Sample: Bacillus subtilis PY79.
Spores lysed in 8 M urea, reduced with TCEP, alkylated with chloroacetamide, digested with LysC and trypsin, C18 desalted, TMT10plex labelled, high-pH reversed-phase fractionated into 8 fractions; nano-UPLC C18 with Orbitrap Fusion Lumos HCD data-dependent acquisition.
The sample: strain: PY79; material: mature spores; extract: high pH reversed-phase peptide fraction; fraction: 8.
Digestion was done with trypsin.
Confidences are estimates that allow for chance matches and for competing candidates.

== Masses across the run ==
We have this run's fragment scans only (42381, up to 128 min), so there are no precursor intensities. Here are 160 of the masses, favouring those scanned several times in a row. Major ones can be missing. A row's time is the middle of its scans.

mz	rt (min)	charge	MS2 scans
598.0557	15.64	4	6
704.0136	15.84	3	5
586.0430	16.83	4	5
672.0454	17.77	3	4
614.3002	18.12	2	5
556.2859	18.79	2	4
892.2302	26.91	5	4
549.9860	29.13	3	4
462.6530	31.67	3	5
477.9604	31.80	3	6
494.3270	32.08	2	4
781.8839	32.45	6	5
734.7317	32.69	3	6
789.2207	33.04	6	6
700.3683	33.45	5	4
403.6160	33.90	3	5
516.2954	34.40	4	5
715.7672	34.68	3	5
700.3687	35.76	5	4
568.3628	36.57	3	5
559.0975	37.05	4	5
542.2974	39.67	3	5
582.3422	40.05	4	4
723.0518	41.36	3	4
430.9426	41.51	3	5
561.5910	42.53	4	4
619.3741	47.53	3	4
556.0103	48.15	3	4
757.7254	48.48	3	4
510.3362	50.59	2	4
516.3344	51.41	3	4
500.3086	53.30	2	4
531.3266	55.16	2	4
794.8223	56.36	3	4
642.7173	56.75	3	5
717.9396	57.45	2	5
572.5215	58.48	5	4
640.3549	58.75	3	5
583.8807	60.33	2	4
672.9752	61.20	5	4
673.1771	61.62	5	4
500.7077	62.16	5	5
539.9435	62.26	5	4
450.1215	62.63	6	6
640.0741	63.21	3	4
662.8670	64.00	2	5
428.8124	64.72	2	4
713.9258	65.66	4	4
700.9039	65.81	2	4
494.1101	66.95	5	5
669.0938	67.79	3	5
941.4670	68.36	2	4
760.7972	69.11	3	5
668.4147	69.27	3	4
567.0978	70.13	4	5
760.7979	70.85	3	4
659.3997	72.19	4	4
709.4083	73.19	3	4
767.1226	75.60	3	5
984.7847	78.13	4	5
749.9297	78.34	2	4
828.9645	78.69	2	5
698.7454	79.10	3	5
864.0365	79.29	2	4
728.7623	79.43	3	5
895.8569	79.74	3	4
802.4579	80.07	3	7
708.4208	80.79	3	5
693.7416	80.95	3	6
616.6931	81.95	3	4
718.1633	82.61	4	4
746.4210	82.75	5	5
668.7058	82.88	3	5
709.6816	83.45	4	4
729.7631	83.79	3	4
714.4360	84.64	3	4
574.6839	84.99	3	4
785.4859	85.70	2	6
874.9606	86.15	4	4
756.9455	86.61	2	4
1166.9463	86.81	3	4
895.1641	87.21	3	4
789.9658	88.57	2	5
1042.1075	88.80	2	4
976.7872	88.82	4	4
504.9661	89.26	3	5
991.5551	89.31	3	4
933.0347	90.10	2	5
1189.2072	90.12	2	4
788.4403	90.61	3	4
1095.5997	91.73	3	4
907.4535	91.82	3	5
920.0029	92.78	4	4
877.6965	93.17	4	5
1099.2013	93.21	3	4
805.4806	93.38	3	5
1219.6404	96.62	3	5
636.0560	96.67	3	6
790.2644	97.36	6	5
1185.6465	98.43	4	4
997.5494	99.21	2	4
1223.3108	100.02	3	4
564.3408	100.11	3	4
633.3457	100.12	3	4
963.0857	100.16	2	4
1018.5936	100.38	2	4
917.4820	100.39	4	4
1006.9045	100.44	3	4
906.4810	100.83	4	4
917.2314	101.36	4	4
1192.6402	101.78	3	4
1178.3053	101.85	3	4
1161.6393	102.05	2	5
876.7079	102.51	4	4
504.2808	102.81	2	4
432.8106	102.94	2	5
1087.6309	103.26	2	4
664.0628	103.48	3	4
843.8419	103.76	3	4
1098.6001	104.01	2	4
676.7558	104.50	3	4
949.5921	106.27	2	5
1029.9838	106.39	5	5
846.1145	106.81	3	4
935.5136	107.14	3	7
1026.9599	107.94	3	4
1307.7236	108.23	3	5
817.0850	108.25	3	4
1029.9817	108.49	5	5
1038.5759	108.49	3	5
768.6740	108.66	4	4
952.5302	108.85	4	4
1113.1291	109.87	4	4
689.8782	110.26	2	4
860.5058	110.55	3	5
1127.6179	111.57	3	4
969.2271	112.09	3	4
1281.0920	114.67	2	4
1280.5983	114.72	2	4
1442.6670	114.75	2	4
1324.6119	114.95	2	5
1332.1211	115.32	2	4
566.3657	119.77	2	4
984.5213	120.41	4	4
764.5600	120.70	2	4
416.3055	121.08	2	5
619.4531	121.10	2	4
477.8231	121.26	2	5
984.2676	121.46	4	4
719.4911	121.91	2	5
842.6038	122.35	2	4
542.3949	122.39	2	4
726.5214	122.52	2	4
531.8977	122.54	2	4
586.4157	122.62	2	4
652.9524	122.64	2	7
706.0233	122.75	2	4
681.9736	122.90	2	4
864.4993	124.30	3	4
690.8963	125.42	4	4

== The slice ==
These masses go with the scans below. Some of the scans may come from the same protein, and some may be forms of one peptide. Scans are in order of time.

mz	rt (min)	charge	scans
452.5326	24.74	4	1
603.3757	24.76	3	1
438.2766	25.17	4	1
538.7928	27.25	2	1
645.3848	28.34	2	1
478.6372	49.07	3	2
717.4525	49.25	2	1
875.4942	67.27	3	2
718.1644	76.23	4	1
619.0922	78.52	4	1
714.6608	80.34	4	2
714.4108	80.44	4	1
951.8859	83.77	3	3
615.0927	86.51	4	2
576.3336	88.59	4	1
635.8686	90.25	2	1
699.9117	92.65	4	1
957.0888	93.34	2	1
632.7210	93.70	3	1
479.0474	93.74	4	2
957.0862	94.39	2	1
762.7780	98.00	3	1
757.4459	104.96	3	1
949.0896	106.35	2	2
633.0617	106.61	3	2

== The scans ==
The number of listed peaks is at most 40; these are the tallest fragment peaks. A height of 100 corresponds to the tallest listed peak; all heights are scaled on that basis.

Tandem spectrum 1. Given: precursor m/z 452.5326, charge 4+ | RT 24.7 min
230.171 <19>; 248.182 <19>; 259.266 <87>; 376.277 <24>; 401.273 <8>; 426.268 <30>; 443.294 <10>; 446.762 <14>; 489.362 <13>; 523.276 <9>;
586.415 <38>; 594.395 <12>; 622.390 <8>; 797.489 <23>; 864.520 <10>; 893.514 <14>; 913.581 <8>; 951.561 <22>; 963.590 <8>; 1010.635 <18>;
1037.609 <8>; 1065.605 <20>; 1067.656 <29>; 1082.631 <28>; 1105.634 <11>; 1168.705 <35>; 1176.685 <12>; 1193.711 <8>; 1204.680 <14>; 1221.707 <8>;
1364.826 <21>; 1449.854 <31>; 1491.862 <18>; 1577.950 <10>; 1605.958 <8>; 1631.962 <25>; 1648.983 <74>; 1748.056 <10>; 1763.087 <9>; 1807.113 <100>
Likeliest peptide: (+229.16)-GRPVTGPGNRPLK(+229.16)
Match probability: 0.99
Peaks accounted for:
* 376.277 = y(1)
* 489.362 = y(2)
* 586.415 = y(3)
* 913.581 = y(6)
* 1010.635 = y(7)
* 1067.656 = y(8)
* 1168.705 = y(9)
* 1364.826 = y(11)
* 443.294 = b(2)
* 797.489 = b(6)
* 951.561 = b(8)
* 1065.605 = b(9)
* 1221.707 = b(10)
* 426.268 = b(2)-17
* 622.390 = b(4)-17
* 1204.680 = b(10)-17
* 1037.609 = a(9)
* 1193.711 = a(10)
* 1807.113 = parent
* 230.171 = tag ion

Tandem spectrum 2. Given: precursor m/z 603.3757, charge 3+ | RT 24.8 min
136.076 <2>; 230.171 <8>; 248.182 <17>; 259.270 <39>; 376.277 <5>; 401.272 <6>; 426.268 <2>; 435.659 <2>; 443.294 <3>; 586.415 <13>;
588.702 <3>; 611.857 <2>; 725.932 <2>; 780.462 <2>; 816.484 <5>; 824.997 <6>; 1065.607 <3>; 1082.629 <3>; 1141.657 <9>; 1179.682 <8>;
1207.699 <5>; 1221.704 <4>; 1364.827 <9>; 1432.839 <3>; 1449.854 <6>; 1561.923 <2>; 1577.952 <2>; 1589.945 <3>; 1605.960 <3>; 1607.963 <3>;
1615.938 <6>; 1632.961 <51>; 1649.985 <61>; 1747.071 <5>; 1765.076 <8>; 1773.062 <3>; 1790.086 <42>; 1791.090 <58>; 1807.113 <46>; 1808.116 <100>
Likeliest peptide: (+229.16)-GRPVTGPGNRPLK(+229.16) picked at isotope +1
Match probability: 0.75
Not ruled out: something else (0.25)
Peaks accounted for:
* 376.277 = y(1)
* 586.415 = y(3)
* 1364.827 = y(11)
* 443.294 = b(2)
* 1065.607 = b(9)
* 1221.704 = b(10)
* 426.268 = b(2)-17
* 780.462 = b(6)-17
* 1807.113 = parent
* 230.171 = tag ion
* 1808.116 = parent+i

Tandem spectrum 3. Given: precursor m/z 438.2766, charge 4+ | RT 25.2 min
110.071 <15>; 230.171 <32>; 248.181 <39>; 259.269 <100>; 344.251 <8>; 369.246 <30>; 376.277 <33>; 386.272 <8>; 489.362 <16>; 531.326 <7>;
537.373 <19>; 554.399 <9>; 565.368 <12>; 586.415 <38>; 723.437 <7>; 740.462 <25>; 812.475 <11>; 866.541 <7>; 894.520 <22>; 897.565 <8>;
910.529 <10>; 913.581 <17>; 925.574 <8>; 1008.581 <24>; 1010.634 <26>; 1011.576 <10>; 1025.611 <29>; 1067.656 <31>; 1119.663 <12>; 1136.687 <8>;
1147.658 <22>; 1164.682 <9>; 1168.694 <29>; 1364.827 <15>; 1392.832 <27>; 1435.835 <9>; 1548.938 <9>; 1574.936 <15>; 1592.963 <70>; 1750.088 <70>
Against scan 1, the neutral mass is about 57.02 Da lighter. Shared peaks include scan 1's y(1), y(2), y(3), y(6), y(7), y(8), y(9) and y(11). Moved by the same mass: scan 1's b(2) to 386.272 (b(1) here), b(6) to 740.462 (b(5) here), b(9) to 1008.581 (b(8) here), b(10) to 1164.682 (b(9) here).
Likeliest peptide: (+229.16)-RPVTGPGNRPLK(+229.16)
Match probability: 0.99
Peaks accounted for:
* 376.277 = y(1)
* 489.362 = y(2)
* 586.415 = y(3)
* 913.581 = y(6)
* 1010.634 = y(7)
* 1067.656 = y(8)
* 1168.694 = y(9)
* 1364.827 = y(11)
* 386.272 = b(1)
* 740.462 = b(5)
* 1008.581 = b(8)
* 1164.682 = b(9)
* 565.368 = b(3)-17
* 723.437 = b(5)-17
* 1147.658 = b(9)-17
* 554.399 = a(3)
* 1136.687 = a(9)
* 1750.088 = parent
* 230.171 = tag ion

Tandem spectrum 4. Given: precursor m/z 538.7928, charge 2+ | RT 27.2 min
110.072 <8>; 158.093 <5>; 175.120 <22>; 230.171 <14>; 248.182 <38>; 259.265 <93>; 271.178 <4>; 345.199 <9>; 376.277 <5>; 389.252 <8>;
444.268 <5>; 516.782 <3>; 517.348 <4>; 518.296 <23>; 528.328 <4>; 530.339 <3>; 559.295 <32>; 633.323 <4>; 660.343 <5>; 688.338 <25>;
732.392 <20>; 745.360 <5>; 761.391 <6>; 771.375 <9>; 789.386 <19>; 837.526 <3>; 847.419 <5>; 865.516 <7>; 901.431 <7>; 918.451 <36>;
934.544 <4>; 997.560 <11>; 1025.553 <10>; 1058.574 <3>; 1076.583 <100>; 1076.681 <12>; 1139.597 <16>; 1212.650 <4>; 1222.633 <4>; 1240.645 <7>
Likeliest peptide: (+229.16)-DVDETLR
Match probability: 0.99
Peaks accounted for:
* 175.120 = y(1)
* 389.252 = y(3)
* 518.296 = y(4)
* 633.323 = y(5)
* 732.392 = y(6)
* 345.199 = b(1)
* 444.268 = b(2)
* 559.295 = b(3)
* 688.338 = b(4)
* 789.386 = b(5)
* 158.093 = y(1)-17
* 271.178 = y(2)-17
* 771.375 = b(5)-18
* 660.343 = a(4)
* 761.391 = a(5)
* 1076.583 = parent
* 230.171 = tag ion

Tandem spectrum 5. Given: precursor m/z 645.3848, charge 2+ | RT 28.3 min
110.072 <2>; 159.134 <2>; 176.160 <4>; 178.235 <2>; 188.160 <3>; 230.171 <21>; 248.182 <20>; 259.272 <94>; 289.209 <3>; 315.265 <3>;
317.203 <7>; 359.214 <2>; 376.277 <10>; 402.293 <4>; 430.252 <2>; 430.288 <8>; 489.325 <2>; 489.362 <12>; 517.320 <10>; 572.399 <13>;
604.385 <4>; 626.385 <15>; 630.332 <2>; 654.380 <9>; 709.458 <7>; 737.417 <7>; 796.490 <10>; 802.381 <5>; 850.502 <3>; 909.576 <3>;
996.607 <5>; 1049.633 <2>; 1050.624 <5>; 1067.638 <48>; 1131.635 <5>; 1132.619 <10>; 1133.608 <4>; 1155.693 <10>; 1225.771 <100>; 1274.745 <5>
Likeliest peptide: (+229.16)-SLSHM(+15.99)LK(+229.16)
Match probability: 0.90
Peaks accounted for:
* 376.277 = y(1)
* 489.362 = y(2)
* 317.203 = b(1)
* 430.288 = b(2)
* 517.320 = b(3)
* 654.380 = b(4)
* 572.399 = y(3)-64
* 709.458 = y(4)-64
* 796.490 = y(5)-64
* 909.576 = y(6)-64
* 737.417 = b(5)-64
* 850.502 = b(6)-64
* 289.209 = a(1)
* 402.293 = a(2)
* 489.325 = a(3)
* 626.385 = a(4)
* 110.072 = immonium H
* 230.171 = tag ion

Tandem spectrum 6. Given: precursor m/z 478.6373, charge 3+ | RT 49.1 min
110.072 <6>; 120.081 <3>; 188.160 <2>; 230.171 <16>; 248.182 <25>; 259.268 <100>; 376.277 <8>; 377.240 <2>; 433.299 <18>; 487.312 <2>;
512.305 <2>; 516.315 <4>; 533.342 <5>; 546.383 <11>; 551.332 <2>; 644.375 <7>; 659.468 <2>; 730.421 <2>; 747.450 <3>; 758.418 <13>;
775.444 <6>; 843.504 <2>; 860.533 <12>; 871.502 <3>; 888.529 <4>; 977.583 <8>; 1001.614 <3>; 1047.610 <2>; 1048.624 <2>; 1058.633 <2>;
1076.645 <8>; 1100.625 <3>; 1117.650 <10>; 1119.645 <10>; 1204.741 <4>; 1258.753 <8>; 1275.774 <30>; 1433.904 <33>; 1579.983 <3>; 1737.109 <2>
Likeliest peptide: (+229.16)-FRQNLLGK(+229.16)
Match probability: 0.99
Peaks accounted for:
* 376.277 = y(1)
* 433.299 = y(2)
* 546.383 = y(3)
* 659.468 = y(4)
* 377.240 = b(1)
* 533.342 = b(2)
* 775.444 = b(4)
* 888.529 = b(5)
* 1001.614 = b(6)
* 1058.633 = b(7)
* 516.315 = b(2)-17
* 644.375 = b(3)-17
* 758.418 = b(4)-17
* 871.502 = b(5)-17
* 747.450 = a(4)
* 860.533 = a(5)
* 1433.904 = parent
* 120.081 = immonium F
* 230.171 = tag ion

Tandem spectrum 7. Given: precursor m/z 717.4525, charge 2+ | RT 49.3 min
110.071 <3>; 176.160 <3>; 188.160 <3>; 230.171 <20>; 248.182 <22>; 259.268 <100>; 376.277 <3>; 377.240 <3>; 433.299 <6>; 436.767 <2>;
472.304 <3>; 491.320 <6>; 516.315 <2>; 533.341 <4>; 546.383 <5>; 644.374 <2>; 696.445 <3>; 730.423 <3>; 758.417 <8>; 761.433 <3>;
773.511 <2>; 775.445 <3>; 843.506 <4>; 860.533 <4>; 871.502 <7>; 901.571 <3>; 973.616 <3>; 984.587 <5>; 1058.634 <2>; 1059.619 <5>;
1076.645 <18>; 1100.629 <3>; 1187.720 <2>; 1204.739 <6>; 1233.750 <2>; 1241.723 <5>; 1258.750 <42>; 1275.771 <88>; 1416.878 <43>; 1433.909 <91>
The same neutral mass as scan 6, at another charge and at about the same time. Recurring here: scan 6's b(1), b(2), b(4), b(7), y(1), y(2) and y(3).
Likeliest peptide: (+229.16)-FRQNLLGK(+229.16)
Match probability: 0.90
Peaks accounted for:
* 376.277 = y(1)
* 433.299 = y(2)
* 546.383 = y(3)
* 773.511 = y(5)
* 901.571 = y(6)
* 377.240 = b(1)
* 533.341 = b(2)
* 775.445 = b(4)
* 1058.634 = b(7)
* 516.315 = b(2)-17
* 644.374 = b(3)-17
* 758.417 = b(4)-17
* 871.502 = b(5)-17
* 984.587 = b(6)-17
* 1433.909 = parent
* 230.171 = tag ion

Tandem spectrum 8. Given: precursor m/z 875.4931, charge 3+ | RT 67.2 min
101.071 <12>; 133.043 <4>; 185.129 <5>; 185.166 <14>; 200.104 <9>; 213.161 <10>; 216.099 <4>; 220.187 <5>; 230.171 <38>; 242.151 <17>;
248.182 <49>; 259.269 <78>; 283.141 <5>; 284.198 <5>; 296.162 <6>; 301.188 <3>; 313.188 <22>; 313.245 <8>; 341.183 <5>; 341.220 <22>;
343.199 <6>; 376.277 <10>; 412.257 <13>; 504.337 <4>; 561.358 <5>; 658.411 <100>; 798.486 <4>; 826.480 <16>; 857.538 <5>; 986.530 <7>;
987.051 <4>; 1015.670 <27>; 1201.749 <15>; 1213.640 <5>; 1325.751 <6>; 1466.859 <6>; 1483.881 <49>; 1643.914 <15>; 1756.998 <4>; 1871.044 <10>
Likeliest peptide: VLQALQTGGLC(+57.02)PANWK(+229.16)PGQK(+229.16)
Match probability: 0.99
Peaks accounted for:
* 376.277 = y(1)
* 504.337 = y(2)
* 561.358 = y(3)
* 658.411 = y(4)
* 1015.670 = y(5)
* 1201.749 = y(6)
* 1483.881 = y(9)
* 1643.914 = y(10)
* 1756.998 = y(11)
* 1871.044 = y(13)
* 213.161 = b(2)
* 341.220 = b(3)
* 412.257 = b(4)
* 1466.859 = y(9)-17
* 185.166 = a(2)
* 185.129 = int AL
* 200.104 = int QA
* 216.099 = int TGG
* 242.151 = int LQ
* 283.141 = int PAN
* 313.188 = int LQA
* 343.199 = int LQT
* 826.480 = int PANWK(+229.16)
* 101.071 = immonium Q
* 133.043 = immonium C(cam)
* 230.171 = tag ion

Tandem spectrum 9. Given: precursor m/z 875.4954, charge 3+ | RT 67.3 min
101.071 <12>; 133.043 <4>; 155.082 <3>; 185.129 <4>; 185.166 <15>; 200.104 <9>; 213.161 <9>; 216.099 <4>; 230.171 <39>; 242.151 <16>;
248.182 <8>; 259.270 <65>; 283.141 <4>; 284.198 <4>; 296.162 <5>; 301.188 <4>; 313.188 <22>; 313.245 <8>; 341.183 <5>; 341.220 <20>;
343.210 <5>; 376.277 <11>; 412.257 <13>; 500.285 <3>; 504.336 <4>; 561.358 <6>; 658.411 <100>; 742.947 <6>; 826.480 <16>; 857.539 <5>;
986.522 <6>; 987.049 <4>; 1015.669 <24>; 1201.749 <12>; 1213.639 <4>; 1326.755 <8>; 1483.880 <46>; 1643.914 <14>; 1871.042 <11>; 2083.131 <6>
Same precursor as scan 8 and at about the same time. The peaks in common include scan 8's y(2), y(3), y(4), y(5), y(6), y(9), y(10) and y(13).
Likeliest peptide: VLQALQTGGLC(+57.02)PANWK(+229.16)PGQK(+229.16)
Match probability: 0.99
Peaks accounted for:
* 376.277 = y(1)
* 504.336 = y(2)
* 561.358 = y(3)
* 658.411 = y(4)
* 1015.669 = y(5)
* 1201.749 = y(6)
* 1483.880 = y(9)
* 1643.914 = y(10)
* 1871.042 = y(13)
* 213.161 = b(2)
* 341.220 = b(3)
* 412.257 = b(4)
* 2083.131 = y(15)-17
* 185.166 = a(2)
* 155.082 = int PG
* 185.129 = int AL
* 200.104 = int QA
* 216.099 = int TGG
* 242.151 = int LQ
* 283.141 = int PAN
* 313.188 = int LQA
* 826.480 = int PANWK(+229.16)
* 101.071 = immonium Q
* 133.043 = immonium C(cam)
* 230.171 = tag ion

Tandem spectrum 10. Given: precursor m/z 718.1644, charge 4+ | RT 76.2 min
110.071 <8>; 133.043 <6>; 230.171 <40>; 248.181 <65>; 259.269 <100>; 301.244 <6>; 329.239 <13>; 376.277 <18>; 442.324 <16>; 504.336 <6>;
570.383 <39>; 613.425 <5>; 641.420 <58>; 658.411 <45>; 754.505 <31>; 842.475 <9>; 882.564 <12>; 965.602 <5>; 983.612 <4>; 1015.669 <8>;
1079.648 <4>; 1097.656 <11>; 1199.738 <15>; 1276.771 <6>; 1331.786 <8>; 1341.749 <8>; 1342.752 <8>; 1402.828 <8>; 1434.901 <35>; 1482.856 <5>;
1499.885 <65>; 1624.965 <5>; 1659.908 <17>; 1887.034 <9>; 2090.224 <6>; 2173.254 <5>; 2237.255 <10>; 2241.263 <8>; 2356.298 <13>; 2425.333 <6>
Against scan 9, this peptide measures about 245.16 Da heavier. Recurring here: scan 9's y(1), y(2), y(4) and y(5).
Likeliest peptide: (+229.16)-VLQALQTGGLC(+57.02)PANW(+15.99)K(+229.16)PGQK(+229.16)
Match probability: 0.75
Not ruled out: something else (0.25)
Peaks accounted for:
* 376.277 = y(1)
* 504.336 = y(2)
* 658.411 = y(4)
* 1015.669 = y(5)
* 1331.786 = y(7)
* 1402.828 = y(8)
* 1499.885 = y(9)
* 1659.908 = y(10)
* 1887.034 = y(13)
* 329.239 = b(1)
* 442.324 = b(2)
* 570.383 = b(3)
* 641.420 = b(4)
* 754.505 = b(5)
* 882.564 = b(6)
* 983.612 = b(7)
* 1097.656 = b(9)
* 1482.856 = y(9)-17
* 965.602 = b(7)-18
* 1079.648 = b(9)-18
* 301.244 = a(1)
* 613.425 = a(4)
* 842.475 = int PANW(+15.99)K(+229.16)
* 133.043 = immonium C(cam)
* 230.171 = tag ion

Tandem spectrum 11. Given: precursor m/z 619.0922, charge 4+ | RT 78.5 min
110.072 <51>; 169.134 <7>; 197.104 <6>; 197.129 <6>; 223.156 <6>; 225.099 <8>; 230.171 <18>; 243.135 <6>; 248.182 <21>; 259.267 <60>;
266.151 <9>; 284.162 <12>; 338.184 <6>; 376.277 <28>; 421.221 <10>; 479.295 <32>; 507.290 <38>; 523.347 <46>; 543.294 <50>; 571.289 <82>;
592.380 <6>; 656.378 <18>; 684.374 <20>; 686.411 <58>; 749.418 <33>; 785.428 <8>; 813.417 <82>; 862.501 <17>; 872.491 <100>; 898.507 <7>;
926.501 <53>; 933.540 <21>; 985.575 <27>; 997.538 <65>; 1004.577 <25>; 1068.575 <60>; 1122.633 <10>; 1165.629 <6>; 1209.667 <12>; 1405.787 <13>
Likeliest peptide: (+229.16)-M(+15.99)GHIELAAPVSHIWYFK(+229.16)
Match probability: 0.99
Peaks accounted for:
* 376.277 = y(1)
* 523.347 = y(2)
* 686.411 = y(3)
* 872.491 = y(4)
* 985.575 = y(5)
* 1122.633 = y(6)
* 1209.667 = y(7)
* 1405.787 = y(9)
* 571.289 = b(3)
* 684.374 = b(4)
* 813.417 = b(5)
* 926.501 = b(6)
* 997.538 = b(7)
* 1068.575 = b(8)
* 1165.629 = b(9)
* 507.290 = b(3)-64
* 749.418 = b(5)-64
* 862.501 = b(6)-64
* 933.540 = b(7)-64
* 1004.577 = b(8)-64
* 543.294 = a(3)
* 656.378 = a(4)
* 898.507 = a(6)
* 169.134 = int PV-28
* 197.104 = int SH-28
* 197.129 = int PV
* 225.099 = int SH
* 243.135 = int IE
* 266.151 = int PVS-18
* 284.162 = int PVS
* 338.184 = int SHI
* 421.221 = int PVSH
* 110.072 = immonium H
* 230.171 = tag ion

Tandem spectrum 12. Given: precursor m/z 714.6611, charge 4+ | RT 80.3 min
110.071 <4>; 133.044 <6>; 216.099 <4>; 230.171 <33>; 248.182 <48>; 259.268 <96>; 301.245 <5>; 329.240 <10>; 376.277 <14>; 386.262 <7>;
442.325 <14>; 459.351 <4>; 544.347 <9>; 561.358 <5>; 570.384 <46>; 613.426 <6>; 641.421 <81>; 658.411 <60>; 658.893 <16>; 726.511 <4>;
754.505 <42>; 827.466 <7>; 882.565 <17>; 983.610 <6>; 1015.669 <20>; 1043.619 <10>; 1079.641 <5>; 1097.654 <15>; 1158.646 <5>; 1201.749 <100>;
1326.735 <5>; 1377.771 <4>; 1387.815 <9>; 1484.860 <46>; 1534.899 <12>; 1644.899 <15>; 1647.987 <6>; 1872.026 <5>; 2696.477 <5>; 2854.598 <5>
Likeliest peptide: (+229.16)-VLQALQTGGLC(+57.02)PAN(+0.98)WK(+229.16)PGQK(+229.16) picked at isotope +1
Match probability: 0.90
Peaks accounted for:
* 376.277 = y(1)
* 561.358 = y(3)
* 658.411 = y(4)
* 1015.669 = y(5)
* 1201.749 = y(6)
* 658.893 = y(7)^2
* 1387.815 = y(8)
* 1484.860 = y(9)
* 1644.899 = y(10)
* 1872.026 = y(13)
* 329.240 = b(1)
* 442.325 = b(2)
* 570.384 = b(3)
* 641.421 = b(4)
* 754.505 = b(5)
* 882.565 = b(6)
* 983.610 = b(7)
* 1097.654 = b(9)
* 1079.641 = b(9)-18
* 301.245 = a(1)
* 613.426 = a(4)
* 726.511 = a(5)
* 216.099 = int TGG
* 544.347 = int WK(+229.16)
* 827.466 = int PAN(+0.98)WK(+229.16)
* 133.044 = immonium C(cam)
* 230.171 = tag ion

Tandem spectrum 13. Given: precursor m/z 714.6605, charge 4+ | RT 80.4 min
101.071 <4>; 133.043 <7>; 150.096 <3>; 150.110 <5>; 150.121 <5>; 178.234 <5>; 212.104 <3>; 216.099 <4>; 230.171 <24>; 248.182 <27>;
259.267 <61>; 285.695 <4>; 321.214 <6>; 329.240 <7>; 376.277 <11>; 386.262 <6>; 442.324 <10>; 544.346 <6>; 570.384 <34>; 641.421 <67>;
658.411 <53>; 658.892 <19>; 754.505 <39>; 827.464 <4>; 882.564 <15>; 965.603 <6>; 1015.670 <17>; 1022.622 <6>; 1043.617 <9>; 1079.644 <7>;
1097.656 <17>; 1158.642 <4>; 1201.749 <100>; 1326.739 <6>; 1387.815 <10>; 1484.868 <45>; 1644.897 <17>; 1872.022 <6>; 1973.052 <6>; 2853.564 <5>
Likeliest peptide: (+229.16)-VLQALQTGGLC(+57.02)PAN(+0.98)WK(+229.16)PGQK(+229.16) picked at isotope +1
Match probability: 0.90
Peaks accounted for:
* 376.277 = y(1)
* 658.411 = y(4)
* 1015.670 = y(5)
* 1201.749 = y(6)
* 658.892 = y(7)^2
* 1387.815 = y(8)
* 1484.868 = y(9)
* 1644.897 = y(10)
* 1872.022 = y(13)
* 329.240 = b(1)
* 442.324 = b(2)
* 570.384 = b(3)
* 641.421 = b(4)
* 754.505 = b(5)
* 882.564 = b(6)
* 1097.656 = b(9)
* 965.603 = b(7)-18
* 1022.622 = b(8)-18
* 1079.644 = b(9)-18
* 216.099 = int TGG
* 544.346 = int WK(+229.16)
* 827.464 = int PAN(+0.98)WK(+229.16)
* 101.071 = immonium Q
* 133.043 = immonium C(cam)
* 230.171 = tag ion

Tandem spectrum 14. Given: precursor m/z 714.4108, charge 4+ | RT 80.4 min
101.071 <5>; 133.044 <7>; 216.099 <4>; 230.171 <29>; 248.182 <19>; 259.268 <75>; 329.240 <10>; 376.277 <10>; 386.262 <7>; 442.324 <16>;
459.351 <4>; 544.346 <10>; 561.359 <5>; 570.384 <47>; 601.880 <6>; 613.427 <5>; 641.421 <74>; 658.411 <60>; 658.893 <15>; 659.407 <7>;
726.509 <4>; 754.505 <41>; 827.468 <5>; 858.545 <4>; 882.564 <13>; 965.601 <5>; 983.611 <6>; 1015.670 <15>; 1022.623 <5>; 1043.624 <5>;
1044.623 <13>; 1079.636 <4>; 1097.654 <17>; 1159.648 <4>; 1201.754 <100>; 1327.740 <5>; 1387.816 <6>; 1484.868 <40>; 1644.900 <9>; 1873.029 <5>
Against scan 9, the neutral mass is about 230.15 Da heavier. The peaks in common include scan 9's y(1), y(3), y(4), y(5) and y(6).
Likeliest peptide: (+229.16)-VLQALQTGGLC(+57.02)PAN(+0.98)WK(+229.16)PGQK(+229.16)
Match probability: 0.98
Peaks accounted for:
* 376.277 = y(1)
* 561.359 = y(3)
* 658.411 = y(4)
* 1015.670 = y(5)
* 1201.754 = y(6)
* 658.893 = y(7)^2
* 1387.816 = y(8)
* 1484.868 = y(9)
* 1644.900 = y(10)
* 329.240 = b(1)
* 442.324 = b(2)
* 570.384 = b(3)
* 641.421 = b(4)
* 754.505 = b(5)
* 882.564 = b(6)
* 983.611 = b(7)
* 1097.654 = b(9)
* 965.601 = b(7)-18
* 1022.623 = b(8)-18
* 1079.636 = b(9)-18
* 613.427 = a(4)
* 726.509 = a(5)
* 216.099 = int TGG
* 544.346 = int WK(+229.16)
* 827.468 = int PAN(+0.98)WK(+229.16)
* 101.071 = immonium Q
* 133.044 = immonium C(cam)
* 230.171 = tag ion

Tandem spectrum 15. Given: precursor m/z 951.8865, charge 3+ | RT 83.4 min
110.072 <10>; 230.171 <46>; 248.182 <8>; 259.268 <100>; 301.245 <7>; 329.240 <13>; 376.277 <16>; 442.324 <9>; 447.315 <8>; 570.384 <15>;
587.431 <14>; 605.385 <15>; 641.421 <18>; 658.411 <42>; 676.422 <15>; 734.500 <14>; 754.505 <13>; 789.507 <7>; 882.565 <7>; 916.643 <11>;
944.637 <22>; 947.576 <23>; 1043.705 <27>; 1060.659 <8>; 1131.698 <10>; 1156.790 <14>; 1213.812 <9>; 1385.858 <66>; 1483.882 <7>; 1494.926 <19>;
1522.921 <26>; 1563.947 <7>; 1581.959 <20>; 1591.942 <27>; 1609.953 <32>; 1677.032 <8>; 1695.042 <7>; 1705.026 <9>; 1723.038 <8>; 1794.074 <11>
Compared with scan 9, this peptide measures about 229.17 Da heavier. Recurring here: that scan's y(1), y(4) and y(9). Moved by the same mass: that scan's b(2) to 442.324, b(3) to 570.384, b(4) to 641.421.
Likeliest peptide: (+229.16)-VLQALQTGGLC(+57.02)PANWK(+229.16)PGQK(+229.16)
Match probability: 0.90
Peaks accounted for:
* 376.277 = y(1)
* 658.411 = y(4)
* 1483.882 = y(9)
* 329.240 = b(1)
* 442.324 = b(2)
* 570.384 = b(3)
* 641.421 = b(4)
* 754.505 = b(5)
* 882.565 = b(6)
* 301.245 = a(1)
* 230.171 = tag ion
Likely also present: (+229.16)-K(+229.16)FPLVLGGDHSIAIGTLAGTAK(+229.16)/3 at m/z 951.91, with y(2) 447.315, y(4) 605.385, y(5) 676.422, b(2) 734.500, y(6) 789.507, b(4) 944.637, y(8) 947.576, b(5) 1043.705, y(9) 1060.659, y(10) 1131.698, b(6) 1156.790, b(7) 1213.812, b(9) 1385.858, b(10) 1522.921, b(11) 1609.953, b(12) 1723.038, b(13) 1794.074

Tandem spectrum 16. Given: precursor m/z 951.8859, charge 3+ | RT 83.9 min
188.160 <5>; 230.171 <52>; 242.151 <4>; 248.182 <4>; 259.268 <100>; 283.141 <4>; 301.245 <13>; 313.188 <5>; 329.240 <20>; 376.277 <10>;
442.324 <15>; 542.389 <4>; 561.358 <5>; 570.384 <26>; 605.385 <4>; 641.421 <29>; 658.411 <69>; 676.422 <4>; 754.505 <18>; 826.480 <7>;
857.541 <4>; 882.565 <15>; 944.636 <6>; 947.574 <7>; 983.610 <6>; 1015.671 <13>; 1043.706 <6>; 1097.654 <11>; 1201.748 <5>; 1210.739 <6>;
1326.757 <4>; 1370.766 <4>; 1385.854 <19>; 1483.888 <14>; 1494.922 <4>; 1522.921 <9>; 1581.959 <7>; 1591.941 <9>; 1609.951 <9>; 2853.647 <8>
Same precursor as scan 15. The peaks in common include that scan's b(2), b(3), b(4), b(5), b(6), y(1), y(4) and y(9).
Likeliest peptide: (+229.16)-VLQALQTGGLC(+57.02)PANWK(+229.16)PGQK(+229.16)
Match probability: 0.99
Peaks accounted for:
* 376.277 = y(1)
* 561.358 = y(3)
* 658.411 = y(4)
* 1015.671 = y(5)
* 1201.748 = y(6)
* 1483.888 = y(9)
* 329.240 = b(1)
* 442.324 = b(2)
* 570.384 = b(3)
* 641.421 = b(4)
* 754.505 = b(5)
* 882.565 = b(6)
* 983.610 = b(7)
* 1097.654 = b(9)
* 1210.739 = b(10)
* 1370.766 = b(11)
* 301.245 = a(1)
* 542.389 = a(3)
* 2853.647 = parent
* 242.151 = int LQ
* 283.141 = int PAN
* 313.188 = int LQA
* 826.480 = int PANWK(+229.16)
* 230.171 = tag ion
Likely also present: (+229.16)-K(+229.16)FPLVLGGDHSIAIGTLAGTAK(+229.16)/3 at m/z 951.91, with y(4) 605.385, y(5) 676.422, b(4) 944.636, y(8) 947.574, b(5) 1043.706, b(9) 1385.854, b(10) 1522.921, b(11) 1609.951

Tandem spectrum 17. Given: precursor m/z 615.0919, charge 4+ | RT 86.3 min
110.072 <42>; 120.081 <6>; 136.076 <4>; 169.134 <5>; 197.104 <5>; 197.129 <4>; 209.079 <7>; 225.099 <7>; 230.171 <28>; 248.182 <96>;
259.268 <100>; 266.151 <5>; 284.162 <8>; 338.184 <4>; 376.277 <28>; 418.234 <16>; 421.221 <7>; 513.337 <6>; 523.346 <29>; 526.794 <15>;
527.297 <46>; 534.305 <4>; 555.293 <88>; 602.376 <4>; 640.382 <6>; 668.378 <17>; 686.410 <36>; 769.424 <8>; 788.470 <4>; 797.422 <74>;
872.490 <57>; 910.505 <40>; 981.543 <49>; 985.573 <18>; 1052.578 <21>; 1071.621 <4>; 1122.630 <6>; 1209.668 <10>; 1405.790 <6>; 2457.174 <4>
Compared with scan 11, this peptide measures about 16.00 Da lighter. The peaks in common include that scan's y(1), y(2), y(3), y(4), y(5), y(6), y(7) and y(9). Shifted by that mass: scan 11's b(3) to 555.293, b(4) to 668.378, b(5) to 797.422, b(6) to 910.505, b(7) to 981.543.
Likeliest peptide: (+229.16)-MGHIELAAPVSHIWYFK(+229.16)
Match probability: 0.99
Peaks accounted for:
* 376.277 = y(1)
* 523.346 = y(2)
* 686.410 = y(3)
* 872.490 = y(4)
* 985.573 = y(5)
* 1122.630 = y(6)
* 1209.668 = y(7)
* 1405.790 = y(9)
* 418.234 = b(2)
* 555.293 = b(3)
* 668.378 = b(4)
* 797.422 = b(5)
* 910.505 = b(6)
* 981.543 = b(7)
* 1052.578 = b(8)
* 526.794 = b(8)^2
* 527.297 = a(3)
* 640.382 = a(4)
* 769.424 = a(5)
* 169.134 = int PV-28
* 197.104 = int SH-28
* 197.129 = int PV
* 225.099 = int SH
* 266.151 = int PVS-18
* 284.162 = int PVS
* 338.184 = int SHI
* 421.221 = int PVSH
* 534.305 = int PVSHI
* 110.072 = immonium H
* 120.081 = immonium F
* 136.076 = immonium Y
* 230.171 = tag ion

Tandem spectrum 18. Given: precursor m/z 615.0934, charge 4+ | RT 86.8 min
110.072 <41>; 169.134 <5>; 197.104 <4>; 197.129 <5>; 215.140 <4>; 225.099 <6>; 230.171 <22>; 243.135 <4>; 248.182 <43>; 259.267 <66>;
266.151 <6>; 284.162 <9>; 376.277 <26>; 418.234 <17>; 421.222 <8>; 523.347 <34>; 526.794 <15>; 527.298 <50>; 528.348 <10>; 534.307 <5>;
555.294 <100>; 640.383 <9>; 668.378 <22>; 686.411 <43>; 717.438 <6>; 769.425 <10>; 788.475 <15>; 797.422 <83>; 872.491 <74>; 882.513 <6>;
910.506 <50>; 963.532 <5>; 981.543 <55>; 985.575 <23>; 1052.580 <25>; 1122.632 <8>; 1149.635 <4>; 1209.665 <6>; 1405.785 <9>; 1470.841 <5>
The same precursor as scan 17. The peaks in common include scan 17's y(1), y(2), y(3), y(4), y(5), y(6), y(7) and y(9).
Likeliest peptide: (+229.16)-MGHIELAAPVSHIWYFK(+229.16)
Match probability: 0.99
Peaks accounted for:
* 376.277 = y(1)
* 523.347 = y(2)
* 686.411 = y(3)
* 872.491 = y(4)
* 985.575 = y(5)
* 1122.632 = y(6)
* 1209.665 = y(7)
* 1405.785 = y(9)
* 418.234 = b(2)
* 555.294 = b(3)
* 668.378 = b(4)
* 797.422 = b(5)
* 910.506 = b(6)
* 981.543 = b(7)
* 1052.580 = b(8)
* 526.794 = b(8)^2
* 1149.635 = b(9)
* 963.532 = b(7)-18
* 527.298 = a(3)
* 640.383 = a(4)
* 769.425 = a(5)
* 882.513 = a(6)
* 169.134 = int PV-28
* 197.104 = int SH-28
* 197.129 = int PV
* 215.140 = int IE-28
* 225.099 = int SH
* 243.135 = int IE
* 266.151 = int PVS-18
* 284.162 = int PVS
* 421.222 = int PVSH
* 534.307 = int PVSHI
* 110.072 = immonium H
* 230.171 = tag ion

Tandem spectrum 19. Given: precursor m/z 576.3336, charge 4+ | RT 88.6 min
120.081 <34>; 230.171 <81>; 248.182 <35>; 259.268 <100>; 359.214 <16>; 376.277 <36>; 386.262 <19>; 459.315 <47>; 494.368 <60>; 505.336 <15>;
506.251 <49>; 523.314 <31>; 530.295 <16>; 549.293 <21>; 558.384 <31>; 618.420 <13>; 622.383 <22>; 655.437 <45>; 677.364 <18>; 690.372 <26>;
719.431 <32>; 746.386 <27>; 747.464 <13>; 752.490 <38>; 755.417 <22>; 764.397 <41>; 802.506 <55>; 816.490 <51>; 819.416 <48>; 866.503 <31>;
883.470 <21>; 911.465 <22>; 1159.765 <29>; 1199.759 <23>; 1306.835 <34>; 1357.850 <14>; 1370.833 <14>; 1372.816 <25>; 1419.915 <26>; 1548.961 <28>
Likeliest peptide: (+229.16)-EM(+15.99)ALELFK(+229.16)PFVM(+15.99)K(+229.16)
Match probability: 0.99
Peaks accounted for:
* 376.277 = y(1)
* 523.314 = y(2)
* 622.383 = y(3)
* 866.503 = y(5)
* 1370.833 = y(7)
* 359.214 = b(1)
* 506.251 = b(2)
* 690.372 = b(4)
* 819.416 = b(5)
* 459.315 = y(2)-64
* 558.384 = y(3)-64
* 802.506 = y(5)-64
* 1159.765 = y(6)-64
* 1306.835 = y(7)-64
* 1419.915 = y(8)-64
* 1548.961 = y(9)-64
* 755.417 = b(5)-64
* 549.293 = a(3)
* 618.420 = int LFK(+229.16)
* 747.464 = int ELFK(+229.16)
* 120.081 = immonium F
* 230.171 = tag ion

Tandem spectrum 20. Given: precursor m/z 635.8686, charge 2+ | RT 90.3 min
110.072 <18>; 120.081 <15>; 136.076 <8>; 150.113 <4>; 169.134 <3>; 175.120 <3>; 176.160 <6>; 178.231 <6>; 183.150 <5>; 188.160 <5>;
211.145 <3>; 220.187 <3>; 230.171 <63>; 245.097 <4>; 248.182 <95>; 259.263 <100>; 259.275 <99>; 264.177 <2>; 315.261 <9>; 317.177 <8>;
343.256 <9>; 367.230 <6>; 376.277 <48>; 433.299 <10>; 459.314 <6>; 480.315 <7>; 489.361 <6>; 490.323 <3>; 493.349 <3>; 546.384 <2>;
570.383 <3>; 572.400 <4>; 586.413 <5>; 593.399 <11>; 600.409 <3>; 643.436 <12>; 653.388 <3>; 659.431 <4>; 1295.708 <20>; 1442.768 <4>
Likeliest peptide: unassigned

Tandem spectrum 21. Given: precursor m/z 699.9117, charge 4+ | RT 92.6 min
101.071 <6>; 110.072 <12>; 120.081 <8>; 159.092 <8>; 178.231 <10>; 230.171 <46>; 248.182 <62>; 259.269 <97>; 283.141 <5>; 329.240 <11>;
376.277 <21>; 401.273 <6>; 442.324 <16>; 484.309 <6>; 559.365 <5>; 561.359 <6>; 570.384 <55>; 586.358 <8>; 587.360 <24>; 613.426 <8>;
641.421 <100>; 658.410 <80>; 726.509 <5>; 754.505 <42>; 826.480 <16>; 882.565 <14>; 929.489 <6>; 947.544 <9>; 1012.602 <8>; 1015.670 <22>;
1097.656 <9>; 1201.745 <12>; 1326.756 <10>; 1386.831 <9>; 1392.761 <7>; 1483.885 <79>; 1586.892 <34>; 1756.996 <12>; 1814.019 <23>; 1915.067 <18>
Compared with scan 16, this peptide measures about 57.02 Da lighter. Shared peaks include that scan's b(6), b(9), y(1), y(3), y(4), y(5), y(6) and y(9).
Likeliest peptide: (+229.16)-VLQALQTGGLCPANWK(+229.16)PGQK(+229.16)
Match probability: 0.99
Peaks accounted for:
* 376.277 = y(1)
* 561.359 = y(3)
* 658.410 = y(4)
* 1015.670 = y(5)
* 1201.745 = y(6)
* 1386.831 = y(8)
* 1483.885 = y(9)
* 1586.892 = y(10)
* 1756.996 = y(12)
* 1814.019 = y(13)
* 1915.067 = y(14)
* 329.240 = b(1)
* 442.324 = b(2)
* 570.384 = b(3)
* 641.421 = b(4)
* 754.505 = b(5)
* 882.565 = b(6)
* 1097.656 = b(9)
* 613.426 = a(4)
* 726.509 = a(5)
* 283.141 = int PAN
* 826.480 = int PANWK(+229.16)
* 101.071 = immonium Q
* 159.092 = immonium W
* 230.171 = tag ion

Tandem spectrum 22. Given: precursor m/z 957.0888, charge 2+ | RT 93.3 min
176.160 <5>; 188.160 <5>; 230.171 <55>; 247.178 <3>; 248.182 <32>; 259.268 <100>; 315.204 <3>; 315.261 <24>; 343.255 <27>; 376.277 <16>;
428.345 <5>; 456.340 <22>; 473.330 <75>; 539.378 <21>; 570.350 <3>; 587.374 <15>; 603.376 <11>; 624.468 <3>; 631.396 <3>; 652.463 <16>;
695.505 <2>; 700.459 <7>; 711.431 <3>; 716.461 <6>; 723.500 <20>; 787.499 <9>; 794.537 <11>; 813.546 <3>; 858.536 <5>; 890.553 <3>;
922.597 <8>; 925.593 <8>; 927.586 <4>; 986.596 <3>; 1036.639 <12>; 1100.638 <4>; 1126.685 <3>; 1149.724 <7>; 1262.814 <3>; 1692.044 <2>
Likeliest peptide: (+229.16)-ILM(+15.99)LAAQNILNPK(+229.16)
Match probability: 0.99
Peaks accounted for:
* 376.277 = y(1)
* 473.330 = y(2)
* 587.374 = y(3)
* 700.459 = y(4)
* 813.546 = y(5)
* 927.586 = y(6)
* 1126.685 = y(8)
* 343.255 = b(1)
* 456.340 = b(2)
* 603.376 = b(3)
* 716.461 = b(4)
* 787.499 = b(5)
* 858.536 = b(6)
* 986.596 = b(7)
* 1100.638 = b(8)
* 570.350 = y(3)-17
* 539.378 = b(3)-64
* 652.463 = b(4)-64
* 723.500 = b(5)-64
* 794.537 = b(6)-64
* 922.597 = b(7)-64
* 1036.639 = b(8)-64
* 1149.724 = b(9)-64
* 1262.814 = b(10)-64
* 315.261 = a(1)
* 428.345 = a(2)
* 230.171 = tag ion

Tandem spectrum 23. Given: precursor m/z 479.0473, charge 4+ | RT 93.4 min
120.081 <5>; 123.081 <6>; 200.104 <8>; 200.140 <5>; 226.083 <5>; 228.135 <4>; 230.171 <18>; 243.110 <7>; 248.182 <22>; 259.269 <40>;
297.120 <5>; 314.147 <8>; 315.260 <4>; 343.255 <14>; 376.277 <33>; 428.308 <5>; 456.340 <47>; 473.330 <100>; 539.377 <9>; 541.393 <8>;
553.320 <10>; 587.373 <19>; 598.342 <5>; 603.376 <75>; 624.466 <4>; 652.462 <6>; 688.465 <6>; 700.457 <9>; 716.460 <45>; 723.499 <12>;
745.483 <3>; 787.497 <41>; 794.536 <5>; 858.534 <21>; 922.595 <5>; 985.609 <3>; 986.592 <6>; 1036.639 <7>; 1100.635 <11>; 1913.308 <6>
Same neutral mass as scan 22, in a different charge state and at about the same time. Shared peaks include that scan's b(5), b(6), b(7), b(8), y(1), y(2), y(3) and y(4).
Likeliest peptide: (+229.16)-ILM(+15.99)LAAQNILNPK(+229.16)
Match probability: 0.99
Peaks accounted for:
* 376.277 = y(1)
* 473.330 = y(2)
* 587.373 = y(3)
* 700.457 = y(4)
* 343.255 = b(1)
* 456.340 = b(2)
* 603.376 = b(3)
* 716.460 = b(4)
* 787.497 = b(5)
* 858.534 = b(6)
* 986.592 = b(7)
* 1100.635 = b(8)
* 539.377 = b(3)-64
* 652.462 = b(4)-64
* 723.499 = b(5)-64
* 794.536 = b(6)-64
* 922.595 = b(7)-64
* 1036.639 = b(8)-64
* 315.260 = a(1)
* 688.465 = a(4)
* 200.104 = int AQ
* 200.140 = int NI-28
* 228.135 = int NI
* 243.110 = int QN
* 314.147 = int AQN
* 230.171 = tag ion

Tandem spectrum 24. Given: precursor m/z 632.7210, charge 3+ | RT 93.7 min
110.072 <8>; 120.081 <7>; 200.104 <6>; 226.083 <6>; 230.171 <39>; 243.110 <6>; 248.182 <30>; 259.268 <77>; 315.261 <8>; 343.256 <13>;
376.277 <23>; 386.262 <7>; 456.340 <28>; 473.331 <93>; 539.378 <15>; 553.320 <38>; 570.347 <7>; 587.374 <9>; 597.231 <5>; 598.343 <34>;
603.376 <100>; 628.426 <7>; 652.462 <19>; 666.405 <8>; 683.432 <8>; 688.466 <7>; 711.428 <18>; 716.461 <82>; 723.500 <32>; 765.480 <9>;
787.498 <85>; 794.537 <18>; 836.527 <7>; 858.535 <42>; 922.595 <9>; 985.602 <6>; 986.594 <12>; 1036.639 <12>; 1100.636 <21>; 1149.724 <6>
Compared with scan 23, the neutral mass is about 17.02 Da lighter. Recurring here: that scan's b(3), b(4), b(5), b(6), b(7), b(8), y(1) and y(2). Shifted by that mass: scan 23's y(3) to 570.347, y(4) to 683.432.
Likeliest peptide: (+229.16)-ILM(+15.99)LAAQNILN(-17.03)PK(+229.16)
Match probability: 0.70
Not ruled out: something else (0.30)
Peaks accounted for:
* 376.277 = y(1)
* 473.331 = y(2)
* 570.347 = y(3)
* 683.432 = y(4)
* 343.256 = b(1)
* 456.340 = b(2)
* 603.376 = b(3)
* 716.461 = b(4)
* 787.498 = b(5)
* 858.535 = b(6)
* 986.594 = b(7)
* 1100.636 = b(8)
* 553.320 = y(3)-17
* 666.405 = y(4)-17
* 539.378 = b(3)-64
* 652.462 = b(4)-64
* 723.500 = b(5)-64
* 794.537 = b(6)-64
* 922.595 = b(7)-64
* 1036.639 = b(8)-64
* 1149.724 = b(9)-64
* 315.261 = a(1)
* 688.466 = a(4)
* 200.104 = int AQ
* 243.110 = int QN
* 230.171 = tag ion

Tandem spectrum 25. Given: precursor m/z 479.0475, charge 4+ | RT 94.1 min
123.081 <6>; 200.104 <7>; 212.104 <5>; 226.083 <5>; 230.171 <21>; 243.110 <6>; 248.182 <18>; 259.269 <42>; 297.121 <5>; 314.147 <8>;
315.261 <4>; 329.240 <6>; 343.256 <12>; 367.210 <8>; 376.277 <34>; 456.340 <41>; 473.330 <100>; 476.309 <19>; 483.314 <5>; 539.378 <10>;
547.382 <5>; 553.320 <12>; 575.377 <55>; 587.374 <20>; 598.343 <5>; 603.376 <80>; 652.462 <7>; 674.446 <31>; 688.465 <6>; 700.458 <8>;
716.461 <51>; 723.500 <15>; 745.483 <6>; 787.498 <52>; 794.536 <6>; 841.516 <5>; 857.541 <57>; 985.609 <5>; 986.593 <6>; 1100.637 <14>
Same precursor as scan 23. The peaks in common include that scan's b(4), b(5), b(7), b(8), y(1), y(2), y(3) and y(4).
Likeliest peptide: (+229.16)-ILM(+15.99)LAAQNILNPK(+229.16)
Match probability: 0.99
Peaks accounted for:
* 376.277 = y(1)
* 473.330 = y(2)
* 587.374 = y(3)
* 700.458 = y(4)
* 343.256 = b(1)
* 456.340 = b(2)
* 603.376 = b(3)
* 716.461 = b(4)
* 787.498 = b(5)
* 986.593 = b(7)
* 1100.637 = b(8)
* 539.378 = b(3)-64
* 652.462 = b(4)-64
* 723.500 = b(5)-64
* 794.536 = b(6)-64
* 315.261 = a(1)
* 575.377 = a(3)
* 688.465 = a(4)
* 200.104 = int AQ
* 212.104 = int NP
* 243.110 = int QN
* 314.147 = int AQN
* 230.171 = tag ion

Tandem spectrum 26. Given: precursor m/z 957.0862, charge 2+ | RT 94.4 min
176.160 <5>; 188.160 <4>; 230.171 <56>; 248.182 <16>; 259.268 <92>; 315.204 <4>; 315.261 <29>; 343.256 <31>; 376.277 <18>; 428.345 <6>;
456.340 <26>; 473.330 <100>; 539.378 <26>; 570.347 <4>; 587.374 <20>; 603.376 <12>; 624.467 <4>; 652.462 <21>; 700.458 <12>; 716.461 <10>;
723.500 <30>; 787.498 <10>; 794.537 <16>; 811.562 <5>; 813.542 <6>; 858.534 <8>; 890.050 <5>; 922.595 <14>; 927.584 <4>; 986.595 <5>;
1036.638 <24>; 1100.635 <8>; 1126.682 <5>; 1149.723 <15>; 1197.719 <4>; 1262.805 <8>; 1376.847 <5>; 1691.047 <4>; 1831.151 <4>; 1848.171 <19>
The same neutral mass as scan 23, at another charge. The peaks in common include scan 23's b(5), b(6), b(7), b(8), y(1), y(2), y(3) and y(4).
Likeliest peptide: (+229.16)-ILM(+15.99)LAAQNILNPK(+229.16)
Match probability: 0.99
Peaks accounted for:
* 376.277 = y(1)
* 473.330 = y(2)
* 587.374 = y(3)
* 700.458 = y(4)
* 813.542 = y(5)
* 927.584 = y(6)
* 1126.682 = y(8)
* 1197.719 = y(9)
* 343.256 = b(1)
* 456.340 = b(2)
* 603.376 = b(3)
* 716.461 = b(4)
* 787.498 = b(5)
* 858.534 = b(6)
* 986.595 = b(7)
* 1100.635 = b(8)
* 570.347 = y(3)-17
* 539.378 = b(3)-64
* 652.462 = b(4)-64
* 723.500 = b(5)-64
* 794.537 = b(6)-64
* 922.595 = b(7)-64
* 1036.638 = b(8)-64
* 1149.723 = b(9)-64
* 1262.805 = b(10)-64
* 1376.847 = b(11)-64
* 315.261 = a(1)
* 428.345 = a(2)
* 230.171 = tag ion

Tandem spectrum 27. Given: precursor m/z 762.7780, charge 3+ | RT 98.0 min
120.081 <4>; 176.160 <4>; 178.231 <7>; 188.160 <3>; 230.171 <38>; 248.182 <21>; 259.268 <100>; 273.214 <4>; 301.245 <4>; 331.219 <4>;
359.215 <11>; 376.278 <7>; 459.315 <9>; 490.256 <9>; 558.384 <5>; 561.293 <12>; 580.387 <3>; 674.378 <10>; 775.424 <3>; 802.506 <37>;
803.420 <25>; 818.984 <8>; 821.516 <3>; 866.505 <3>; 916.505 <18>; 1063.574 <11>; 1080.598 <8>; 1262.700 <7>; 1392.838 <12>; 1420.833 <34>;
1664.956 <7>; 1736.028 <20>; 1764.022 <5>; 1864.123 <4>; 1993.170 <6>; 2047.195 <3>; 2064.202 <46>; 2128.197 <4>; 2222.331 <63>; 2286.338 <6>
Compared with scan 19, this peptide measures about 15.99 Da lighter. The peaks in common include that scan's b(1), y(1) and y(5). Moved by the same mass: scan 19's b(2) to 490.256, b(4) to 674.378, b(5) to 803.420.
Likeliest peptide: (+229.16)-EMALELFK(+229.16)PFVM(+15.99)K(+229.16)
Match probability: 0.99
Peaks accounted for:
* 376.278 = y(1)
* 866.505 = y(5)
* 359.215 = b(1)
* 490.256 = b(2)
* 561.293 = b(3)
* 674.378 = b(4)
* 803.420 = b(5)
* 916.505 = b(6)
* 1063.574 = b(7)
* 1420.833 = b(8)
* 1664.956 = b(10)
* 1764.022 = b(11)
* 459.315 = y(2)-64
* 558.384 = y(3)-64
* 802.506 = y(5)-64
* 1864.123 = y(12)-64
* 331.219 = a(1)
* 775.424 = a(5)
* 1392.838 = a(8)
* 1736.028 = a(11)
* 2286.338 = parent
* 120.081 = immonium F
* 230.171 = tag ion

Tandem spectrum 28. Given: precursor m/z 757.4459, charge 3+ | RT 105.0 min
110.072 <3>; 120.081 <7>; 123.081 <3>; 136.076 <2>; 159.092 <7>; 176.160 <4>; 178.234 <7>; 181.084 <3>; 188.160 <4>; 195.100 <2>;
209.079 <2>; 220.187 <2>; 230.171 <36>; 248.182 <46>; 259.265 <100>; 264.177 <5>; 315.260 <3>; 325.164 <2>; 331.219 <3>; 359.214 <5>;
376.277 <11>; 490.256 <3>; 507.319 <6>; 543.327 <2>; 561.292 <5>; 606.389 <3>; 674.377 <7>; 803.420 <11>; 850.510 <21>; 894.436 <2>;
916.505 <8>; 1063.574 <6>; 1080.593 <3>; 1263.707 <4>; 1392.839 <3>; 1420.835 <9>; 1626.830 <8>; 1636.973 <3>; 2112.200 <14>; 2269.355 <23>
Against scan 27, the neutral mass is about 16.00 Da lighter. Shared peaks include that scan's b(2), b(3), b(4), b(5), b(6), b(7), b(8) and y(1). Moved by the same mass: scan 27's y(5) to 850.510.
Likeliest peptide: (+229.16)-EMALELFK(+229.16)PFVMK(+229.16)
Match probability: 0.99
Peaks accounted for:
* 376.277 = y(1)
* 507.319 = y(2)
* 606.389 = y(3)
* 850.510 = y(5)
* 359.214 = b(1)
* 490.256 = b(2)
* 561.292 = b(3)
* 674.377 = b(4)
* 803.420 = b(5)
* 916.505 = b(6)
* 1063.574 = b(7)
* 1420.835 = b(8)
* 331.219 = a(1)
* 1392.839 = a(8)
* 120.081 = immonium F
* 230.171 = tag ion

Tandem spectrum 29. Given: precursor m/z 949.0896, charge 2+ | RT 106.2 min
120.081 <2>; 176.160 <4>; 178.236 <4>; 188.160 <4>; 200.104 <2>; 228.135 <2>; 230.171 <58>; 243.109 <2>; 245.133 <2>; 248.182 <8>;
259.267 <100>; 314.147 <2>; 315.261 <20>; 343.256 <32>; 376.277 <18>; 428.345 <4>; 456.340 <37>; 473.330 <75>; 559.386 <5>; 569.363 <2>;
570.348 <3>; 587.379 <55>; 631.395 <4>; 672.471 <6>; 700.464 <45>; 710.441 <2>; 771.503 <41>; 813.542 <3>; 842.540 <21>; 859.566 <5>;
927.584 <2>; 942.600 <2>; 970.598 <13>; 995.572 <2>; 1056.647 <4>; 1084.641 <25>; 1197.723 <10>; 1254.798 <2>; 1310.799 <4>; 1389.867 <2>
Relative to scan 26, the neutral mass is about 15.99 Da lighter. Recurring here: scan 26's b(1), b(2), y(1), y(2), y(5) and y(6). Moved by the same mass: that scan's b(3) to 587.379, b(4) to 700.464, b(5) to 771.503, b(6) to 842.540, b(7) to 970.598.
Likeliest peptide: (+229.16)-ILMLAAQNILNPK(+229.16)
Match probability: 0.99
Peaks accounted for:
* 376.277 = y(1)
* 473.330 = y(2)
* 813.542 = y(5)
* 927.584 = y(6)
* 343.256 = b(1)
* 456.340 = b(2)
* 587.379 = b(3)
* 700.464 = b(4)
* 771.503 = b(5)
* 842.540 = b(6)
* 970.598 = b(7)
* 1084.641 = b(8)
* 1197.723 = b(9)
* 1310.799 = b(10)
* 569.363 = y(3)-18
* 570.348 = y(3)-17
* 315.261 = a(1)
* 428.345 = a(2)
* 559.386 = a(3)
* 672.471 = a(4)
* 942.600 = a(7)
* 1056.647 = a(8)
* 200.104 = int AQ
* 228.135 = int NI
* 243.109 = int QN
* 245.133 = int LM
* 314.147 = int AQN
* 230.171 = tag ion

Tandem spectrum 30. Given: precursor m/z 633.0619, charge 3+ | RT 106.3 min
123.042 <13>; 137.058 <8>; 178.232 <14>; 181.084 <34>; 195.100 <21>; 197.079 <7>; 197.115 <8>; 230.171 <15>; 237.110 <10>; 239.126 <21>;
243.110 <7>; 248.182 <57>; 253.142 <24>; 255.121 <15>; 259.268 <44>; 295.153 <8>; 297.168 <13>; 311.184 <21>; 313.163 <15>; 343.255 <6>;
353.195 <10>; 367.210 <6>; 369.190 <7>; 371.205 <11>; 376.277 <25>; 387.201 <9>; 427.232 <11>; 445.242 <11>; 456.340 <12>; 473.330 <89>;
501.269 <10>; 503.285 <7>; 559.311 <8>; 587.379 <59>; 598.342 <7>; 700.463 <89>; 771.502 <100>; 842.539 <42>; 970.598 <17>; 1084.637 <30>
The same neutral mass as scan 29, at another charge and at about the same time. The peaks in common include scan 29's b(3), b(4), b(5), b(6), b(7), b(8), y(1) and y(2).
Likeliest peptide: (+229.16)-ILMLAAQNILNPK(+229.16)
Match probability: 0.99
Peaks accounted for:
* 376.277 = y(1)
* 473.330 = y(2)
* 343.255 = b(1)
* 456.340 = b(2)
* 587.379 = b(3)
* 700.463 = b(4)
* 771.502 = b(5)
* 842.539 = b(6)
* 970.598 = b(7)
* 1084.637 = b(8)
* 243.110 = int QN
* 427.232 = int AQNI
* 230.171 = tag ion

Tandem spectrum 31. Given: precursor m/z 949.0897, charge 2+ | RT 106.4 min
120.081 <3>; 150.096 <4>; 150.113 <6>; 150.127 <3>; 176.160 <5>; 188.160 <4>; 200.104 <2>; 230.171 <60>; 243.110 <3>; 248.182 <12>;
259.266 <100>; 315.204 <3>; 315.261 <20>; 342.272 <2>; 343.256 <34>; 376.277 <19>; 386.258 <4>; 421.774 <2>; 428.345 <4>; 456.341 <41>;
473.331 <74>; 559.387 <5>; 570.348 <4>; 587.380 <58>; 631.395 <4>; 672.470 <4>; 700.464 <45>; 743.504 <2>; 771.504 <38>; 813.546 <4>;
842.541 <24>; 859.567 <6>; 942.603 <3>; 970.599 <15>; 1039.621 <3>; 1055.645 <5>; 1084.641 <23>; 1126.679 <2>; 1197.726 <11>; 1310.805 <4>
Same precursor as scan 29 and at about the same time. The peaks in common include scan 29's b(6), b(7), b(8), b(9), b(10), y(1), y(2) and y(5).
Likeliest peptide: (+229.16)-ILMLAAQNILNPK(+229.16)
Match probability: 0.99
Peaks accounted for:
* 376.277 = y(1)
* 473.331 = y(2)
* 813.546 = y(5)
* 1055.645 = y(7)
* 1126.679 = y(8)
* 343.256 = b(1)
* 456.341 = b(2)
* 587.380 = b(3)
* 700.464 = b(4)
* 771.504 = b(5)
* 842.541 = b(6)
* 970.599 = b(7)
* 1084.641 = b(8)
* 1197.726 = b(9)
* 1310.805 = b(10)
* 570.348 = y(3)-17
* 315.261 = a(1)
* 428.345 = a(2)
* 559.387 = a(3)
* 672.470 = a(4)
* 743.504 = a(5)
* 942.603 = a(7)
* 200.104 = int AQ
* 243.110 = int QN
* 230.171 = tag ion

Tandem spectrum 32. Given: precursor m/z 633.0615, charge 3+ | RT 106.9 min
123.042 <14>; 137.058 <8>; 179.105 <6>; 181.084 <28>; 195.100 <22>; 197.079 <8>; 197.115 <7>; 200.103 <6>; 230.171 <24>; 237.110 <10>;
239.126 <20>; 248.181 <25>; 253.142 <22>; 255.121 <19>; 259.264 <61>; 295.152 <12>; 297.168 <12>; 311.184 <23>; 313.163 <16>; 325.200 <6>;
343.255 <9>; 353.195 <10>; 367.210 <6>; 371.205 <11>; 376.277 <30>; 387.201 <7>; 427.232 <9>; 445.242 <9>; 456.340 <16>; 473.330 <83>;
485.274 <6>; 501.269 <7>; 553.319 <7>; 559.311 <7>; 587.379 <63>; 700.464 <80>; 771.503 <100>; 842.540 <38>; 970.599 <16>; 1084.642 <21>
The same precursor as scan 30. Shared peaks include scan 30's b(3), b(4), b(5), b(6), b(7), b(8), y(1) and y(2).
Likeliest peptide: (+229.16)-ILMLAAQNILNPK(+229.16)
Match probability: 0.99
Peaks accounted for:
* 376.277 = y(1)
* 473.330 = y(2)
* 343.255 = b(1)
* 456.340 = b(2)
* 587.379 = b(3)
* 700.464 = b(4)
* 771.503 = b(5)
* 842.540 = b(6)
* 970.599 = b(7)
* 1084.642 = b(8)
* 200.103 = int AQ
* 427.232 = int AQNI
* 230.171 = tag ion

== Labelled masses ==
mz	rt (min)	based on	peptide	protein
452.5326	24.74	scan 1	(+229.16)-GRPVTGPGNRPLK(+229.16)	rpoC
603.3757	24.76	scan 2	(+229.16)-GRPVTGPGNRPLK(+229.16) picked at isotope +1 (uncertain)	rpoC, if the peptide is right
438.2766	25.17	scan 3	(+229.16)-RPVTGPGNRPLK(+229.16)	rpoC
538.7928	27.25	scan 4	(+229.16)-DVDETLR	ykuU
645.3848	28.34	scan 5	(+229.16)-SLSHM(+15.99)LK(+229.16)	rpoC
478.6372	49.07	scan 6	(+229.16)-FRQNLLGK(+229.16)	rpoC
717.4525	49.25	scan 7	(+229.16)-FRQNLLGK(+229.16)	rpoC
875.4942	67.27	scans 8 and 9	VLQALQTGGLC(+57.02)PANWK(+229.16)PGQK(+229.16)	ykuU
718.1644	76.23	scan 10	(+229.16)-VLQALQTGGLC(+57.02)PANW(+15.99)K(+229.16)PGQK(+229.16) (uncertain)	ykuU, if the peptide is right
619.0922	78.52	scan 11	(+229.16)-M(+15.99)GHIELAAPVSHIWYFK(+229.16)	rpoC
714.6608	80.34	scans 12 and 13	(+229.16)-VLQALQTGGLC(+57.02)PAN(+0.98)WK(+229.16)PGQK(+229.16) picked at isotope +1	ykuU
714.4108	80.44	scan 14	(+229.16)-VLQALQTGGLC(+57.02)PAN(+0.98)WK(+229.16)PGQK(+229.16)	ykuU
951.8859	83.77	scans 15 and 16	(+229.16)-VLQALQTGGLC(+57.02)PANWK(+229.16)PGQK(+229.16)	ykuU
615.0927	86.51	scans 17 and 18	(+229.16)-MGHIELAAPVSHIWYFK(+229.16)	rpoC
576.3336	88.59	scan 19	(+229.16)-EM(+15.99)ALELFK(+229.16)PFVM(+15.99)K(+229.16)	rpoC
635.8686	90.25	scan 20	no label	-
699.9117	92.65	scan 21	(+229.16)-VLQALQTGGLCPANWK(+229.16)PGQK(+229.16)	ykuU
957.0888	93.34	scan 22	(+229.16)-ILM(+15.99)LAAQNILNPK(+229.16)	rpoC
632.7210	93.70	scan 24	(+229.16)-ILM(+15.99)LAAQNILN(-17.03)PK(+229.16) (uncertain)	rpoC, if the peptide is right
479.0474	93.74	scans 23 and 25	(+229.16)-ILM(+15.99)LAAQNILNPK(+229.16)	rpoC
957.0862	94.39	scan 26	(+229.16)-ILM(+15.99)LAAQNILNPK(+229.16)	rpoC
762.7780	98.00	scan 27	(+229.16)-EMALELFK(+229.16)PFVM(+15.99)K(+229.16)	rpoC
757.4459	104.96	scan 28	(+229.16)-EMALELFK(+229.16)PFVMK(+229.16)	rpoC
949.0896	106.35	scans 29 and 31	(+229.16)-ILMLAAQNILNPK(+229.16)	rpoC
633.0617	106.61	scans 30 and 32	(+229.16)-ILMLAAQNILNPK(+229.16)	rpoC

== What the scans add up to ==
- Scans 1, 3, 5, 6, 7, 11, 17, 18, 19, 22, 23, 25, 26, 27, 28, 29, 30, 31 and 32: 7 peptides of DNA-directed RNA polymerase subunit beta' (rpoC, P37871). These scans cover residues 92-108, 302-321, 327-334, 360-372 and 471-483 of its 1199 residues. Scans 2 and 24 may belong here too.
- Scans 4, 8, 9, 12, 13, 14, 15, 16 and 21: 2 peptides of Putative peroxiredoxin YkuU (ykuU, O34564). These scans cover residues 152-178 of its 180 residues. Scan 10 may belong here too.